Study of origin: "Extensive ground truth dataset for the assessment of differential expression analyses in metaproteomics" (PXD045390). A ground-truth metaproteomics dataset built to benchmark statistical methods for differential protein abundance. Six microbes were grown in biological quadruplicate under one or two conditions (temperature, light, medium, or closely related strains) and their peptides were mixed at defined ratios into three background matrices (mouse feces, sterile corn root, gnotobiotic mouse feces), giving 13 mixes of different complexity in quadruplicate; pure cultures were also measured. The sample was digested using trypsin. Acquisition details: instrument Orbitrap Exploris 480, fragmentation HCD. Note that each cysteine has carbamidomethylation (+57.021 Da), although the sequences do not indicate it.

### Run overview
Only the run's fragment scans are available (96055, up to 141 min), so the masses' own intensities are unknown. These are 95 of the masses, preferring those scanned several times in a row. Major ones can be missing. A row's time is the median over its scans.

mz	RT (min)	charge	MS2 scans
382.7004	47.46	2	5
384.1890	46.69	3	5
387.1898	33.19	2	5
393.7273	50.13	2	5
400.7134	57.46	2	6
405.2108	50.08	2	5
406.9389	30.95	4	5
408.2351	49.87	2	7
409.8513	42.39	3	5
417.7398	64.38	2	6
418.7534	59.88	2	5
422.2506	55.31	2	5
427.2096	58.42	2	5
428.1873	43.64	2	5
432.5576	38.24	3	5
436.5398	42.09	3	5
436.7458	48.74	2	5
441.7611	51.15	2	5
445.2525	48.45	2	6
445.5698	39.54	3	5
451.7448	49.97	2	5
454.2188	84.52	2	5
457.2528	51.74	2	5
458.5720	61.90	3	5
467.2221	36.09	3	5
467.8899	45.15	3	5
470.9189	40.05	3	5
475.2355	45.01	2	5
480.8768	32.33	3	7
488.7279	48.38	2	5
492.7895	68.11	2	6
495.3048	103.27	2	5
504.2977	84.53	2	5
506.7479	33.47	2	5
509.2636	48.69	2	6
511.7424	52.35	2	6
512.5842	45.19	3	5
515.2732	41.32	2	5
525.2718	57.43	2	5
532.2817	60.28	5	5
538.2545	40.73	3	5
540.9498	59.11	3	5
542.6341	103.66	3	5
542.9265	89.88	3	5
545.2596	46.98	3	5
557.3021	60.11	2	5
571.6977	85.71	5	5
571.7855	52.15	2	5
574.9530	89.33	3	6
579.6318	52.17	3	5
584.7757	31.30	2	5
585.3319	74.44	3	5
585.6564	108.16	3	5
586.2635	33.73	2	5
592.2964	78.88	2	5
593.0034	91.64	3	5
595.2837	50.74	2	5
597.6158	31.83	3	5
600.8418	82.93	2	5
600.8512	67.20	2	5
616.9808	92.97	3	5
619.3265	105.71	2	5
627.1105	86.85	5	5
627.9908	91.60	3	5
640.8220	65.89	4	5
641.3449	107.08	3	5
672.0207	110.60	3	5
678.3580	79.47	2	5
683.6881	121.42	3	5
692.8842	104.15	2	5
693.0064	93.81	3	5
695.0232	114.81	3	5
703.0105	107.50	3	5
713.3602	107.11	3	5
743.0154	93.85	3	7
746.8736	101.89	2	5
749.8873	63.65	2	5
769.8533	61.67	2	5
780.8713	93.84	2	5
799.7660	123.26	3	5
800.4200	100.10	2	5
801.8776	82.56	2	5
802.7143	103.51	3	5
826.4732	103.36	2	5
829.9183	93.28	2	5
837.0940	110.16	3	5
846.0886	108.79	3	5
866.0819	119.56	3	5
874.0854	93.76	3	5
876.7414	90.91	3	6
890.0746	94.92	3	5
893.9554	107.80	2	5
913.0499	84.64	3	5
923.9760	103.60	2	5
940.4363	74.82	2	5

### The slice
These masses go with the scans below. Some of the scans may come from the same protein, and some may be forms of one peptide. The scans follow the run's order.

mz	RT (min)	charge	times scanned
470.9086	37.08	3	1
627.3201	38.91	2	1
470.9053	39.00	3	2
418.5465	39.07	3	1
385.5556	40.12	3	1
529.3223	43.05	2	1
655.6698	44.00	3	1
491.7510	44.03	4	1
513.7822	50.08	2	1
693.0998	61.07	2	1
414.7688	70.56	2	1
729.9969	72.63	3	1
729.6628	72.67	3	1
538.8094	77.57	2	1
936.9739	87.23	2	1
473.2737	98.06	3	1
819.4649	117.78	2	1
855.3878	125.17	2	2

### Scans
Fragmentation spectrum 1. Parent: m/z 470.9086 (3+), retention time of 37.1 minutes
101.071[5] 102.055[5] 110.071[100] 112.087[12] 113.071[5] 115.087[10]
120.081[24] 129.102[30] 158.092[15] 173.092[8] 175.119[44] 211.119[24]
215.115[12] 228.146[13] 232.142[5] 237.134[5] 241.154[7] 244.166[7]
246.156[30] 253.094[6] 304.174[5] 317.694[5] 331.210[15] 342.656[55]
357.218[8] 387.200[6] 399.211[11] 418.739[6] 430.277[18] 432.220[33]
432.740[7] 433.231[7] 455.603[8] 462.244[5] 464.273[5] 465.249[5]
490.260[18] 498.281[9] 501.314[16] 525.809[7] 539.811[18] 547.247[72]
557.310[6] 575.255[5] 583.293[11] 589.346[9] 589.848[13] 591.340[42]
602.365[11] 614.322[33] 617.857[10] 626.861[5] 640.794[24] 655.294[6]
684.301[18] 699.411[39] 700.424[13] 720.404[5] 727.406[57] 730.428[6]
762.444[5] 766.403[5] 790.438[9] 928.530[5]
Proposed sequence: RTELGGLHN[Deamidated]GEAR
P(correct): 99%
Also possible: none in contention
Peak identities: immonium H (110.07); y5 (547.25); b7 (727.41); y6(2+) (342.66); y1 (175.12); a7 (699.41); b6 (614.32); y4 (432.22); y2 (246.16); b9(2+) (490.26); y6 (684.30); y1-NH3 (158.09); y2-H2O (228.15); immonium R-NH3 (112.09); b11(2+) (583.29); b8(2+) (432.74); internal-HN[Deamidated] (253.09); b5 (557.31); b3 (387.20); immonium E (102.06)

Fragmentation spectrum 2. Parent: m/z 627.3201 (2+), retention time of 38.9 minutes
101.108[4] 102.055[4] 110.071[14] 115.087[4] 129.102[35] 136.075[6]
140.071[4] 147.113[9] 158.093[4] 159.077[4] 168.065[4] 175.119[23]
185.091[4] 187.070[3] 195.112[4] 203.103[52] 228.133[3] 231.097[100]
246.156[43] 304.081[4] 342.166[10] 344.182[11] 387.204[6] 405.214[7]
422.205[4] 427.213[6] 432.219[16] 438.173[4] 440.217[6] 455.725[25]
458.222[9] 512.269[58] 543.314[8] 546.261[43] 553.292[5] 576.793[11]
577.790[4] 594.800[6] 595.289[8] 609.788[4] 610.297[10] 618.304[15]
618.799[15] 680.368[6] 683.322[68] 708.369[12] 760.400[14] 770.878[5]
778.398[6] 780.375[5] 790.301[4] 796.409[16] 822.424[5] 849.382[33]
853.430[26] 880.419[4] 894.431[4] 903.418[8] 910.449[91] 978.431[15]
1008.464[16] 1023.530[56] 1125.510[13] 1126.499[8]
Relative to scan 1, this peptide measures about 157.08 Da lighter. Shared peaks include scan 1's y1, y2 and y4.
Proposed sequence: TELGGLHNGEAR
P(correct): 90%
Also possible: none in contention
Peak identities: b2 (231.10); y9 (910.45); y6 (683.32); y10(2+) (512.27); y10 (1023.53); a2 (203.10); y5 (546.26); y2 (246.16); y8 (853.43); y9(2+) (455.73); y1 (175.12); y7 (796.41); y4 (432.22); b10 (1008.46); parent-NH3(2+) (618.80); parent-H2O(2+) (618.30); immonium H (110.07); b7 (708.37); y11(2+) (576.79); b3 (344.18); y6(2+) (342.17); b5 (458.22); b9(2+) (440.22); y7-H2O (778.40); a7 (680.37); y8(2+) (427.21); b6-H2O (553.29); b8 (822.42); internal-HNGE (438.17); y1-NH3 (158.09); immonium E (102.06); internal-GE-CO (159.08); internal-LGG (228.13); internal-GE (187.07)

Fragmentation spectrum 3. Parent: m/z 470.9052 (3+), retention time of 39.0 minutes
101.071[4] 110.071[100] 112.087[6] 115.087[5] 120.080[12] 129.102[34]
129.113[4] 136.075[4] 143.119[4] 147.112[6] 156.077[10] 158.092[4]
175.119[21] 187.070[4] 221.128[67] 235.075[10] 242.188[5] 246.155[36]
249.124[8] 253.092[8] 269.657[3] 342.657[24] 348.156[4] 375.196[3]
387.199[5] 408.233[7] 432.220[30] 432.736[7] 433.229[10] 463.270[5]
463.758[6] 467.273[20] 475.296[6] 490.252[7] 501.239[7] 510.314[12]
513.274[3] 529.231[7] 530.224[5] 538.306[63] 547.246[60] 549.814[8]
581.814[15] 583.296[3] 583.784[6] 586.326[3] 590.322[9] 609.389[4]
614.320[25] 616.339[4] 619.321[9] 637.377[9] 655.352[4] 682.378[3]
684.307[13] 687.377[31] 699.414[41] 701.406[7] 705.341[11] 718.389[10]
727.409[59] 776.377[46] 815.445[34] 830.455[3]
The same precursor as scan 1, but 2 min later. Shared peaks include that scan's b8(2+), b9(2+), y1, y2, y4, y5, y6 and y6(2+).
Proposed sequence: RTELGGLHN[Deamidated]GEAR
P(correct): 99%
Also possible: none in contention
Peak identities: immonium H (110.07); y5 (547.25); b7 (727.41); a7 (699.41); y2 (246.16); y4 (432.22); b6 (614.32); y6(2+) (342.66); y1 (175.12); y6 (684.31); internal-HN[Deamidated] (253.09); b9(2+) (490.25); b8(2+) (432.74); y5-H2O (529.23); immonium R-NH3 (112.09); b3 (387.20); y5-NH3 (530.22); internal-GE (187.07); a1 (129.11); y1-NH3 (158.09); y3 (375.20); a6 (586.33)

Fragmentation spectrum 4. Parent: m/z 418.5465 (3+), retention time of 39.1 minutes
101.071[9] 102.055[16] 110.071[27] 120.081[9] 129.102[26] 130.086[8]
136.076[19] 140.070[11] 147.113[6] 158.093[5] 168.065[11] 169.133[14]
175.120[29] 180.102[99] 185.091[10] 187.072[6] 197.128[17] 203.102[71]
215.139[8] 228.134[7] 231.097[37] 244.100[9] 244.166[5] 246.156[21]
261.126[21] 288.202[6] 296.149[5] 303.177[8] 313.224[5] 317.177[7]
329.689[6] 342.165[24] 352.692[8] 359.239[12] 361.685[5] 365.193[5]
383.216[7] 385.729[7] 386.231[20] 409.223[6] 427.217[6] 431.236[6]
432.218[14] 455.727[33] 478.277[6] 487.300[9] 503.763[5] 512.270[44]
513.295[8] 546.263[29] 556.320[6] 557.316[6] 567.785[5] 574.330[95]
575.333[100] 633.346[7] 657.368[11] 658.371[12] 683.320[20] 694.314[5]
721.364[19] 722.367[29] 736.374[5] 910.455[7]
Same neutral mass as scan 2, in a different charge state and at about the same time. Recurring here: scan 2's y4, y5, y6, y6(2+), y8(2+), y9, y9(2+) and y10(2+).
Proposed sequence: TELGGLHNGEAR
P(correct): 99%
Also possible: none in contention
Peak identities: a2 (203.10); y10(2+) (512.27); b2 (231.10); y9(2+) (455.73); y1 (175.12); y5 (546.26); immonium H (110.07); y6(2+) (342.17); y2 (246.16); y6 (683.32); immonium E (102.06); y4 (432.22); internal-LGG (228.13); y9 (910.46); y8(2+) (427.22); internal-LHN (365.19); y1-NH3 (158.09); y11-H2O(2+) (567.79)
Likely interfering peptide: LM[Oxidation]SQALR/2 at m/z 417.73, with b2 (261.13); y2 (288.20); y3 (359.24); y4 (487.30); y5 (574.33); y6 (721.36)

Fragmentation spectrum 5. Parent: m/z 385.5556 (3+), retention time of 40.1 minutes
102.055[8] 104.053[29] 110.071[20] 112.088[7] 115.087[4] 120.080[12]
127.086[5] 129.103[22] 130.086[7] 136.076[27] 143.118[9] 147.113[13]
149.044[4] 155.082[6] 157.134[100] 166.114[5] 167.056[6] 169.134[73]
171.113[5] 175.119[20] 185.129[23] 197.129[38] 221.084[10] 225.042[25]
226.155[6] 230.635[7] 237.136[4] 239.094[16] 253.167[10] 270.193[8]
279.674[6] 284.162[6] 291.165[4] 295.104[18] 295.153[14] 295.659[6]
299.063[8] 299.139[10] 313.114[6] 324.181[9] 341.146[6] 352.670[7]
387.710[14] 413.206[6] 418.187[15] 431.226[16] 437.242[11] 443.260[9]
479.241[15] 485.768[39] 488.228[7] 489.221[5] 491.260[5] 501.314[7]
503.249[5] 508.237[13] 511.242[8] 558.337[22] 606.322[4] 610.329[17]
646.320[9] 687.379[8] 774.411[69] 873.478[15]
Proposed sequence: ALPVSEGPTRK
P(correct): 99%
Also possible: none in contention
Peak identities: a2 (157.13); y7 (774.41); y9(2+) (485.77); b2 (185.13); y1-H2O (129.10); y5 (558.34); y8 (873.48); y7(2+) (387.71); y1 (147.11); y8(2+) (437.24); y9(3+) (324.18); immonium E (102.06); y6 (687.38); immonium R-NH3 (112.09); y4 (501.31); y1-NH3 (130.09); internal-PVS (284.16); y5(2+) (279.67); internal-PVSE (413.21)

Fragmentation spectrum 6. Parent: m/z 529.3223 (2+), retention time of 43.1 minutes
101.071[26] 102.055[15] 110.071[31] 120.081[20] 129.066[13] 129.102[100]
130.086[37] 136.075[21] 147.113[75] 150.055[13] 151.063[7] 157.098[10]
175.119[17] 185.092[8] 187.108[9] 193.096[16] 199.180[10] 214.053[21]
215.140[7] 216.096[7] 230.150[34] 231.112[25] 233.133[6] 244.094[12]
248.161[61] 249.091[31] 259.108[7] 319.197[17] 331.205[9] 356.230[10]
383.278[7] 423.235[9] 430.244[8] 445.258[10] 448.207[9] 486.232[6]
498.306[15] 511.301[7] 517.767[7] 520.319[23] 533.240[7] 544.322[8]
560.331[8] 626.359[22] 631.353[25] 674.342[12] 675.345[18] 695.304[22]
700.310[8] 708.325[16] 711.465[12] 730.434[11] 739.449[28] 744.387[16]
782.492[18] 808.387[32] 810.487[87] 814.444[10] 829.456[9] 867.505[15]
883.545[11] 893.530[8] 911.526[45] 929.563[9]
Proposed sequence: LLRDQLATK
P(correct): 99%
Also possible: none in contention
Peak identities: y1-H2O (129.10); b7 (810.49); y1 (147.11); y2 (248.16); b8 (911.53); y1-NH3 (130.09); y2-H2O (230.15); b6 (739.45); immonium Q (101.07); parent-H2O(2+) (520.32); b5 (626.36); a7 (782.49); y3 (319.20); b4 (498.31); y7-NH3 (814.44); a2 (199.18); y5 (560.33); b8-H2O (893.53); b3 (383.28)

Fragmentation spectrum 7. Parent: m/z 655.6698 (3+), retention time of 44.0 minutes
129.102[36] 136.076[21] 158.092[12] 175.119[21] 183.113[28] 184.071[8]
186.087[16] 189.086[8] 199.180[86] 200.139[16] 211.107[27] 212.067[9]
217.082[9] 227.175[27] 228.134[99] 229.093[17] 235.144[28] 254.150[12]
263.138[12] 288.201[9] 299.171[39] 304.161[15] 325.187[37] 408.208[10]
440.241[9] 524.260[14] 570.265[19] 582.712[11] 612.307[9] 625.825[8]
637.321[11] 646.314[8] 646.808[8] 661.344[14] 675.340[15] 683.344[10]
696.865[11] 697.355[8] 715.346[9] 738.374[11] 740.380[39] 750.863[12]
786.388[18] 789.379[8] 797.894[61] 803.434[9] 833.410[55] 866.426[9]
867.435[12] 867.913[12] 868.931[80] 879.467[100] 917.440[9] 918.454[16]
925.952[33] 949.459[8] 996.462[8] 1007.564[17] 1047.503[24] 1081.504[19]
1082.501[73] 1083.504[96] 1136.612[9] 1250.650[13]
Proposed sequence: LNAADSAANEKPVIHEER at M+1
P(correct): 99%
Also possible: none in contention
Peak identities: y7 (879.47); b2 (228.13); y16(2+) (868.93); y14(2+) (797.89); y15(2+) (833.41); b3 (299.17); y13(2+) (740.38); y17(2+) (925.95); b2-NH3 (211.11); y1 (175.12); y4 (570.27); y8 (1007.56); a2 (200.14); internal-NA (186.09); y2 (304.16); y11(2+) (661.34); y10 (1250.65); y1-NH3 (158.09); y12(2+) (696.87); y5 (683.34); y9 (1136.61); y7(2+) (440.24); y17-NH3(2+) (917.44); y10(2+) (625.83); y14-NH3(2+) (789.38)

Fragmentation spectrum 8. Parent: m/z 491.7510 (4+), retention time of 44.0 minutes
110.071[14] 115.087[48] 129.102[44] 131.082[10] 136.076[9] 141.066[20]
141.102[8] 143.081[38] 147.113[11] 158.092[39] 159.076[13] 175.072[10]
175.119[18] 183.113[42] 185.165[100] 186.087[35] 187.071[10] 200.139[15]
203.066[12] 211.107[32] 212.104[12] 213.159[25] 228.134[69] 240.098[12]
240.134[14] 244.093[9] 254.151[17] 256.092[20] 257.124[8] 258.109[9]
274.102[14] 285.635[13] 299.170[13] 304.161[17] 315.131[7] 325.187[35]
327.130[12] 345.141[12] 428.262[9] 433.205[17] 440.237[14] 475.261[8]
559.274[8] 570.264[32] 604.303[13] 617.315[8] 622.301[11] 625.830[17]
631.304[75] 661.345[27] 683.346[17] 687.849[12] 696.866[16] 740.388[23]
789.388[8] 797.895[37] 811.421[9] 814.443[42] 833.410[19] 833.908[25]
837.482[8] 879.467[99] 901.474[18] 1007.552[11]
Proposed sequence: LNAADSAANEKPVIHEER
P(correct): 99%
Also possible: none in contention
Peak identities: y7 (879.47); b2 (228.13); internal-AA-CO (115.09); y1-NH3 (158.09); internal-AA (143.08); y14(2+) (797.90); internal-NA (186.09); b2-NH3 (211.11); y4 (570.26); y11(2+) (661.35); y15(2+) iso1 (833.91); y13(2+) (740.39); internal-ADS-H2O (256.09); internal-SA-H2O (141.07); y15(2+) (833.41); y1 (175.12); y5 (683.35); y2 (304.16); y3 (433.21); y10(2+) (625.83); y12(2+) (696.87); a2 (200.14); internal-ADS (274.10); y7(2+) (440.24); immonium H (110.07); internal-SA (159.08); y4(2+) (285.64); b3 (299.17); internal-DS (203.07); internal-AADS (345.14); y8 (1007.55); internal-SA-CO (131.08); internal-DS-CO (175.07); internal-AD (187.07); internal-AAD (258.11); internal-NE (244.09); internal-NAA (257.12); y14-NH3(2+) (789.39); y10-NH3(2+) (617.32); internal-ANE (315.13)
Likely interfering peptide: VIGSSESPIEGDRK/3 at m/z 491.92, with y1 (147.11); b2 (213.16); y4 (475.26); y5 (604.30); y7 (814.44); y8 (901.47)

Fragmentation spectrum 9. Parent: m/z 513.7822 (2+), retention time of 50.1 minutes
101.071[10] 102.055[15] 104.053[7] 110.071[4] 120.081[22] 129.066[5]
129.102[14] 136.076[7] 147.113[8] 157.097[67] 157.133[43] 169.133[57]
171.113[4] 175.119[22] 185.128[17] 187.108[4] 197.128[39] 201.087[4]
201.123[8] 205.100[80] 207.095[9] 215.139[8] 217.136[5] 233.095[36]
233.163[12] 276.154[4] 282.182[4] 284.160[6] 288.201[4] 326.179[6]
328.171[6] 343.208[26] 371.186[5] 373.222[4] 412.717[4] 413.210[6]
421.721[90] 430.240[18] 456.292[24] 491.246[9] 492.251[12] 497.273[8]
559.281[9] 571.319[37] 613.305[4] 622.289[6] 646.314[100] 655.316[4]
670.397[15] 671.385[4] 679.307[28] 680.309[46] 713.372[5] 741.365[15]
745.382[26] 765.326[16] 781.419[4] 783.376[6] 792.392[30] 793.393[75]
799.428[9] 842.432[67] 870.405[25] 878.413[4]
Against scan 5, this peptide measures about 128.10 Da lighter. Shared peaks include that scan's b2. Moved by the same mass: scan 5's y4 to 373.22 (y3 here), y5 to 430.24 (y4 here), y6 to 559.28 (y5 here), y7 to 646.31 (y6 here), y8 to 745.38 (y7 here).
Proposed sequence: ALPVSEGPTR
P(correct): 99%
Also possible: none in contention
Peak identities: y6 (646.31); y8(2+) (421.72); y8 (842.43); a2 (157.13); y7 (745.38); y1 (175.12); y4 (430.24); b2 (185.13); immonium E (102.06); y5 (559.28); internal-PVS (284.16); y4-NH3 (413.21); y3 (373.22); b3 (282.18); y8-H2O(2+) (412.72)
Likely interfering peptide: GRNPSTGAEVDIPAR/3 at m/z 513.93, with b3 (328.17); y3 (343.21); y4 (456.29); y5 (571.32); b6 (613.31); b8 (741.37); y7 (799.43); b9 (870.41)

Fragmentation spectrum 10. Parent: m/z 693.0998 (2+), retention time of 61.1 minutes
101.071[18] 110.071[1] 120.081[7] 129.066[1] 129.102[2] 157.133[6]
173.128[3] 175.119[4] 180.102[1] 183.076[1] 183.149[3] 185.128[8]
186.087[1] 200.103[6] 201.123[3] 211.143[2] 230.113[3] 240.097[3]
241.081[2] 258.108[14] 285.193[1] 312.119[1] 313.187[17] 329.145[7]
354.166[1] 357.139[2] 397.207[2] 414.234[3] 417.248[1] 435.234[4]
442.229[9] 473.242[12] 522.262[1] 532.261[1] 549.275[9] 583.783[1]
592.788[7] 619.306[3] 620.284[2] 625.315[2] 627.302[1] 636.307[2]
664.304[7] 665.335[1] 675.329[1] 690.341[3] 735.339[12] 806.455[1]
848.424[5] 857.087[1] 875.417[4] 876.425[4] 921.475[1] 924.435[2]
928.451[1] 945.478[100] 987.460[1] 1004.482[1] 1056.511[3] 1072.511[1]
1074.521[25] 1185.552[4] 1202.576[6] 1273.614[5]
Proposed sequence: no peptide assigned
Part of the spectrum fits: IAQEPIADNPYR/2 at m/z 693.85, with y1 (175.12); b2 (185.13); b3 (313.19); y3 (435.23); b4 (442.23); y4 (549.28); y5 (664.30); y6 (735.34); y7 (848.42); y8 (945.48); y9 (1074.52); y10 (1202.58); y11 (1273.61)

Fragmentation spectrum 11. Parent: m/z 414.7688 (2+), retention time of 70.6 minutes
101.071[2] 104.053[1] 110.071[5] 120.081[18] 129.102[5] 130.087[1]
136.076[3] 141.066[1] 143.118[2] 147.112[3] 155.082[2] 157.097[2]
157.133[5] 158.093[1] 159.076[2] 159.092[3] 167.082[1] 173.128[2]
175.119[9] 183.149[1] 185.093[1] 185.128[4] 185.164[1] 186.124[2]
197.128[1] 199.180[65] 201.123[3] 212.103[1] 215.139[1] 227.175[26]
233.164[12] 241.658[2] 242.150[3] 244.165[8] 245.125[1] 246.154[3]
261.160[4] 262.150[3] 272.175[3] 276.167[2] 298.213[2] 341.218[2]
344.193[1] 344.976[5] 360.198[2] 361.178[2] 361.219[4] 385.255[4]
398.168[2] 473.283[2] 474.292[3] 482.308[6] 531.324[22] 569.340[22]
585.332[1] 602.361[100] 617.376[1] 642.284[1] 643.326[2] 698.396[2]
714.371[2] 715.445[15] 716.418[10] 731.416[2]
Proposed sequence: LLAGLVSR
P(correct): 90%
Also possible: none in contention
Peak identities: y6 (602.36); a2 (199.18); b2 (227.18); y5 (531.32); y7 (715.45); y1 (175.12); internal-LA-CO (157.13); internal-LA (185.13); y3 (361.22); internal-LAG (242.15); y2 (262.15); b3 (298.21); internal-AGLV (341.22); y6-NH3 (585.33); y1-NH3 (158.09); y2-NH3 (245.13); y3-NH3 (344.19)

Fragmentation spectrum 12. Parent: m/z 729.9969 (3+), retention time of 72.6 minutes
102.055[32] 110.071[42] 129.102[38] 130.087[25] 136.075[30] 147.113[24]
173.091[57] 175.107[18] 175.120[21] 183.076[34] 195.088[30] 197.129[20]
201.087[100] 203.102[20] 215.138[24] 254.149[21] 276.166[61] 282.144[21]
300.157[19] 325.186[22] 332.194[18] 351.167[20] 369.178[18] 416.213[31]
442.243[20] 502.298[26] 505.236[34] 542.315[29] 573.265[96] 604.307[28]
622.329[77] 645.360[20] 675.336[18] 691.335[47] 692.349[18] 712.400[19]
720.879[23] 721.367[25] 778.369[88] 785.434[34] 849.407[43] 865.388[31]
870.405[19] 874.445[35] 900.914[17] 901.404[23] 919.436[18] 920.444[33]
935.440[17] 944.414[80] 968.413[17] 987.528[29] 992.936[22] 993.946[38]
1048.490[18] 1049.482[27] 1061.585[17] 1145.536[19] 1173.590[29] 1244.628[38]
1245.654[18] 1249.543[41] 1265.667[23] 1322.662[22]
Proposed sequence: EAVSADLDHAEEAASSVNDTR at M+1
P(correct): 99%
Also possible: none in contention
Peak identities: b2 (201.09); y7 (778.37); y18(2+) (944.41); y2 (276.17); a2 (173.09); y6 (691.34); y8 (849.41); immonium H (110.07); y12 (1249.54); y19(2+) (993.95); b2-H2O (183.08); y4 (505.24); y9 (920.44); a1 (102.06); y16(2+) (865.39); y5 (604.31); y10 (1049.48); y1 (175.12); b3-H2O (282.14); b3 (300.16); b4-H2O (369.18); y17(2+) (900.91)

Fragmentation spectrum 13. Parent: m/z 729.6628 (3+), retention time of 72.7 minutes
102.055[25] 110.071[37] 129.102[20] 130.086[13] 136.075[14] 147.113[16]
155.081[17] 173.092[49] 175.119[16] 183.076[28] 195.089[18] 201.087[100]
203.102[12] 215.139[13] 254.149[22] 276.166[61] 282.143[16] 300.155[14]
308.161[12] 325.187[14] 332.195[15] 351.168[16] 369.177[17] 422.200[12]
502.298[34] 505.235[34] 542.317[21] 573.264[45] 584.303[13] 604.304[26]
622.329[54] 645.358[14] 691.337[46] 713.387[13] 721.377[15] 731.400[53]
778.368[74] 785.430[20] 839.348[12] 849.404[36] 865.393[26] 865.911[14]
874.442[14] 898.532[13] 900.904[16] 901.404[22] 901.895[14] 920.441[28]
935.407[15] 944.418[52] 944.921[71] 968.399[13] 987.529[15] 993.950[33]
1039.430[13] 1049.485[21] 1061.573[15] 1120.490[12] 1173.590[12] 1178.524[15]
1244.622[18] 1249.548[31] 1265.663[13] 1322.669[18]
Proposed sequence: EAVSADLDHAEEAASSVNDTR
P(correct): 99%
Also possible: none in contention
Peak identities: b2 (201.09); y7 (778.37); y18(2+) iso1 (944.92); y2 (276.17); y18(2+) (944.42); a2 (173.09); y6 (691.34); immonium H (110.07); y8 (849.40); y4 (505.24); y19(2+) (993.95); y9 (920.44); b2-H2O (183.08); y5 (604.30); a1 (102.06); y17(2+) iso1 (901.40); y10 (1049.49); b4-H2O (369.18); y17(2+) (900.90); b3-H2O (282.14); y1 (175.12); y18-H2O(2+) (935.41); y11 (1178.52); b3 (300.16); b11-H2O (1120.49)

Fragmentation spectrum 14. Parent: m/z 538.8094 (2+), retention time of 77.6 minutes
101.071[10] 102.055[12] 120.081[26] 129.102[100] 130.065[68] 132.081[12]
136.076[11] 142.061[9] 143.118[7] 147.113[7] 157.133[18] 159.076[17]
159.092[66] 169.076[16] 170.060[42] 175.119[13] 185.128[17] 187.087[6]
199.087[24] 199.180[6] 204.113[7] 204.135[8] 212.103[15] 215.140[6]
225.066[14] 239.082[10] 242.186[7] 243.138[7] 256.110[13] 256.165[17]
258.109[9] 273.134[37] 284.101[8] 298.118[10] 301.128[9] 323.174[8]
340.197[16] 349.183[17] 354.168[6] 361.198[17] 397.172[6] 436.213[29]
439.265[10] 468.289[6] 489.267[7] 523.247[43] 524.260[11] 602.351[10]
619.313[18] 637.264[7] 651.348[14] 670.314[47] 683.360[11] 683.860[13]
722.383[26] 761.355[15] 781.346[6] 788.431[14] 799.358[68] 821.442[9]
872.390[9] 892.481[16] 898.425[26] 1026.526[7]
Proposed sequence: ALAVAGSVFGGK
P(correct): 90%
Also possible: none in contention
Peak identities: y1-H2O (129.10); y8 (722.38); immonium F (120.08); a2 (157.13); b2 (185.13); b3 (256.17); y10 (892.48); y7 (651.35); y9 (821.44); y2 (204.14); y1 (147.11)
Likely interfering peptide: NWQELIKPNKVEFSSSSR/4 at m/z 538.03, with y1 (175.12); b2 (301.13); y3 (349.18); y4 (436.21); y5 (523.25); y6 (670.31); y7 (799.36); y8 (898.43); y9 (1026.53)

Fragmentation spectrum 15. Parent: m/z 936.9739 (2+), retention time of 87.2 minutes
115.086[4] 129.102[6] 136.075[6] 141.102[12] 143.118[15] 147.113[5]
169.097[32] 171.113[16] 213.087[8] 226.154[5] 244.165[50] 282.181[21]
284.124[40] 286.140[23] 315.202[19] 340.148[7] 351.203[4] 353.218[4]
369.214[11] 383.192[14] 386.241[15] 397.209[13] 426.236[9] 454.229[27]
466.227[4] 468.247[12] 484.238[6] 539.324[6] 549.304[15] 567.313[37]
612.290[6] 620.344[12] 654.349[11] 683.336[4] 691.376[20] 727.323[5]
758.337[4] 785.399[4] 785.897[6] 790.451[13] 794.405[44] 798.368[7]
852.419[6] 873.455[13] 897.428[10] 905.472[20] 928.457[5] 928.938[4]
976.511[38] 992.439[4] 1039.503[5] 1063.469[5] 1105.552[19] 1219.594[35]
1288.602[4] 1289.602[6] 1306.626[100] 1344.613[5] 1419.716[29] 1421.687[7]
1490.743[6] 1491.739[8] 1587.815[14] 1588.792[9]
Proposed sequence: AVDPALSNEADVAAYAAPK
P(correct): 99%
Also possible: none in contention
Peak identities: y13 (1306.63); y2 (244.17); y16(2+) (794.41); internal-DPA (284.12); y10 (976.51); b6 (567.31); y12 (1219.59); internal-PA (169.10); y14 (1419.72); b5 (454.23); b3 (286.14); internal-PAL (282.18); y9 (905.47); y7 (691.38); y11 (1105.55); y3 (315.20); b2 (171.11); y4 (386.24); a2 (143.12); y5 (549.30); b4 (383.19); internal-DPAL (397.21); y8 (790.45); internal-PA-CO (141.10); y6 (620.34); b7 (654.35); y4-NH3 (369.21); b9 (897.43); a5 (426.24); internal-DP (213.09); y15 iso1 (1491.74); immonium Y (136.08); y1-H2O (129.10); y16-NH3(2+) (785.90); y13-NH3 (1289.60); y15 (1490.74); y2-H2O (226.15); y1 (147.11); parent-NH3(2+) (928.46); y16-H2O(2+) (785.40)

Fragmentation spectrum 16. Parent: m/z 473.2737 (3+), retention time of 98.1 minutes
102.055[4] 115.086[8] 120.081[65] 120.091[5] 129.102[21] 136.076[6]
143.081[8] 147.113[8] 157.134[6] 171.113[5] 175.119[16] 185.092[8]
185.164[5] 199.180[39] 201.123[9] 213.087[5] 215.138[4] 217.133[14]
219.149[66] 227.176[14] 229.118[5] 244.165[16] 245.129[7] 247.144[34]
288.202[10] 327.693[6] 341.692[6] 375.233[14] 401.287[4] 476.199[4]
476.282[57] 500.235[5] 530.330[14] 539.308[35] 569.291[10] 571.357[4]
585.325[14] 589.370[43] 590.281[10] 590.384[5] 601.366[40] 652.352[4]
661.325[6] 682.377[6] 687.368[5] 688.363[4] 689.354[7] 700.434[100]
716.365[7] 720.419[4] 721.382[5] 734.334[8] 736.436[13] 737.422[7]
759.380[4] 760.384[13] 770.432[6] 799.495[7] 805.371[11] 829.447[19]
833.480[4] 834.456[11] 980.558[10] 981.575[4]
Proposed sequence: IKDDLPFLTSLR
P(correct): 70%
Also possible: LKDDLPFLTSLR 25%
Leucine and isoleucine cannot be told apart here.
Peak identities under the best match: immonium F (120.08); y4 (476.28); y5 (589.37); b7 (829.45); y1 (175.12); b5 (585.33); y3 (375.23); y6 (736.44); y2 (288.20); b6 (682.38); b6(2+) (341.69); y5-H2O (571.36); y7 (833.48)

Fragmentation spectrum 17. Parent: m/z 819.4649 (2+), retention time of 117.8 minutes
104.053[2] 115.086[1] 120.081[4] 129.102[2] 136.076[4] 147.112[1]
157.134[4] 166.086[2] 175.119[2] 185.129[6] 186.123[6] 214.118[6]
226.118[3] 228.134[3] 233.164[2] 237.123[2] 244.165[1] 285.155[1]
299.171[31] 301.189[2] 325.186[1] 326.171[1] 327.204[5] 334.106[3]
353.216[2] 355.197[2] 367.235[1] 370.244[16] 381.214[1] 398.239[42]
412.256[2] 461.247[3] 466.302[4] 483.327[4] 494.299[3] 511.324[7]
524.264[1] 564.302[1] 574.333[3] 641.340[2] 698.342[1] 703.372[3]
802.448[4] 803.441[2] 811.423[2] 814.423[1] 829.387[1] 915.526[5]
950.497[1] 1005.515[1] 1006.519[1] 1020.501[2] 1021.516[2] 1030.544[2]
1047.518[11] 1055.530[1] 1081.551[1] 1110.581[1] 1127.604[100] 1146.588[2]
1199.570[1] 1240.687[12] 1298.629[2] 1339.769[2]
Proposed sequence: ALNVIPDIVEIGGTAR
P(correct): 99%
Also possible: none in contention
Peak identities: y11 (1127.60); b4 (398.24); b3 (299.17); a4 (370.24); y12 (1240.69); b5 (511.32); internal-NV-CO (186.12); b2 (185.13); internal-NV (214.12); internal-LNV (327.20); y9 (915.53); a5 (483.33); y8 (802.45); a2 (157.13); y6 (574.33); y7 (703.37); y5 (461.25); internal-LN (228.13); b5-NH3 (494.30); y10 (1030.54); y1 (175.12); b4-NH3 (381.21); y11-NH3 (1110.58); internal-IPD (326.17); y11(2+) (564.30)

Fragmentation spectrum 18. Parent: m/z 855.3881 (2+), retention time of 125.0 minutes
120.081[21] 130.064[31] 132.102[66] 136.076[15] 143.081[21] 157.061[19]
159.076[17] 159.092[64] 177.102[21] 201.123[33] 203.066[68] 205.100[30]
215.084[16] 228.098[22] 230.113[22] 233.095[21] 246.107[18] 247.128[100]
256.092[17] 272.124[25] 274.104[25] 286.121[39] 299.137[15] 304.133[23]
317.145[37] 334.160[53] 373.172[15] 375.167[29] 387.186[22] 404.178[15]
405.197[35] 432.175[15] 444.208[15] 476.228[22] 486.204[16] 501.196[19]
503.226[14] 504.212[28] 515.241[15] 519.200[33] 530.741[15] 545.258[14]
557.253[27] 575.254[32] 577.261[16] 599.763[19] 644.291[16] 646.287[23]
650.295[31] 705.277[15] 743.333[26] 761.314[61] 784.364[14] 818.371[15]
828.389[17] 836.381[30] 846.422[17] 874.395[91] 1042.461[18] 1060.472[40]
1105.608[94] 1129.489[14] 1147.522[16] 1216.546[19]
Proposed sequence: MTAAEAADLWSSAASDI
P(correct): 99%
Also possible: none in contention
Peak identities: y2 (247.13); b9 (874.40); internal-SD (203.07); y1 (132.10); immonium W (159.09); b8 (761.31); y3 (334.16); b10 (1060.47); b3-H2O (286.12); internal-SSAA (317.15); y4 (405.20); b6 (575.25); y7 (650.30); a2 (205.10); y8 (836.38); b4 (375.17); b5 (504.21); internal-AAE (272.12); internal-ASD (274.10); b7 (646.29); b3 (304.13); internal-SSA-H2O (228.10); y4-H2O (387.19); internal-SAA (230.11); y5 (476.23); internal-AA (143.08); b2 (233.10); b10-H2O (1042.46); internal-SSA (246.11); internal-SA (159.08); internal-ASD-H2O (256.09); b5-H2O (486.20); b11 (1147.52); b2-H2O (215.08); y8-H2O (818.37); internal-TAAE (373.17); y6-H2O (545.26); b11-H2O (1129.49)

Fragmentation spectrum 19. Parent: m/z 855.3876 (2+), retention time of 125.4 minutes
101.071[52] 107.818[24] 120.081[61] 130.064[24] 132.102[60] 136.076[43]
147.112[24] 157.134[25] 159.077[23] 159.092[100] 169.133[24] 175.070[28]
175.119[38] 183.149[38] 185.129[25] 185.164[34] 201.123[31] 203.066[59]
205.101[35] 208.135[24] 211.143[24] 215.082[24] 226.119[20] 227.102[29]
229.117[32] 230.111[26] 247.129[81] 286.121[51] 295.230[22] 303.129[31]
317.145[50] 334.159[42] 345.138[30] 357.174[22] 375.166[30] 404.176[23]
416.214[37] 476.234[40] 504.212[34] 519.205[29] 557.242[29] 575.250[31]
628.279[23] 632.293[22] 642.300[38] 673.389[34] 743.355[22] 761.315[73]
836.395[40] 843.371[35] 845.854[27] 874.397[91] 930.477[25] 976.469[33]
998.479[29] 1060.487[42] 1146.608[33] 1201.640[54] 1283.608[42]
Same precursor as scan 18 and at about the same time. Shared peaks include scan 18's b6, b8, b9, b10, y1, y2, y3 and y5.
Proposed sequence: MTAAEAADLWSSAASDI
P(correct): 99%
Also possible: none in contention
Peak identities: immonium W (159.09); b9 (874.40); y2 (247.13); b8 (761.32); y1 (132.10); internal-SD (203.07); b3-H2O (286.12); internal-SSAA (317.15); y3 (334.16); b10 (1060.49); y5 (476.23); a2 (205.10); b5 (504.21); y2-H2O (229.12); b6 (575.25); b4 (375.17); internal-AASD (345.14); b6-H2O (557.24); internal-SS (175.07); internal-SAA (230.11); b2-H2O (215.08); internal-SA (159.08); b7-H2O (628.28); y7-H2O (632.29)

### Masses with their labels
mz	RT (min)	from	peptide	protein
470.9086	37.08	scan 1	RTELGGLHN[Deamidated]GEAR	cysN
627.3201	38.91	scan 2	TELGGLHNGEAR	cysN
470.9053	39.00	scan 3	RTELGGLHN[Deamidated]GEAR	cysN
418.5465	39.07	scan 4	TELGGLHNGEAR	cysN
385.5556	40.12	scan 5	ALPVSEGPTRK	Uncharacterized protein (Q1M8M3)
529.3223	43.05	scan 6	LLRDQLATK	Uncharacterized protein (Q1M8M3)
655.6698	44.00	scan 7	LNAADSAANEKPVIHEER at M+1	Uncharacterized protein (Q1M8M3)
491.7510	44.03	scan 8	LNAADSAANEKPVIHEER	Uncharacterized protein (Q1M8M3)
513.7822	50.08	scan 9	ALPVSEGPTR	Uncharacterized protein (Q1M8M3)
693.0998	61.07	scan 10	no label	-
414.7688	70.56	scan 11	LLAGLVSR	Uncharacterized protein (Q1M8M3)
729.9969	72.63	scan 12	EAVSADLDHAEEAASSVNDTR at M+1	Uncharacterized protein (Q1M8M3)
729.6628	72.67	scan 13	EAVSADLDHAEEAASSVNDTR	Uncharacterized protein (Q1M8M3)
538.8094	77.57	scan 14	ALAVAGSVFGGK	hipO
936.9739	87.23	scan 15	AVDPALSNEADVAAYAAPK	Uncharacterized protein (Q1M8M3)
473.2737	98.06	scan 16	IKDDLPFLTSLR (I or L uncertain)	hipO
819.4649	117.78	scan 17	ALNVIPDIVEIGGTAR	hipO
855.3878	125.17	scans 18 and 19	MTAAEAADLWSSAASDI	cysN

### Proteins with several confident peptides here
- Scans 1, 2, 3, 4, 18 and 19: 3 peptides of Sulfate adenylyltransferase subunit 1 (cysN, Q1MJV4, Rhizobium johnstonii). These scans cover residues 439-451 and 482-498 of its 498 residues.
- Scans 5, 6, 7, 8, 9, 11, 12, 13 and 15: 7 peptides of Uncharacterized protein (pRL90050, Q1M8M3, Rhizobium johnstonii). These scans cover residues 7-14, 39-77, 87-116 and 153-161 of its 178 residues.
- Scans 14, 16 and 17: 3 peptides of Hippurate hydrolase (hipO, Q1MCF3, Rhizobium johnstonii). These scans cover residues 7-18, 245-260 and 310-321 of its 389 residues.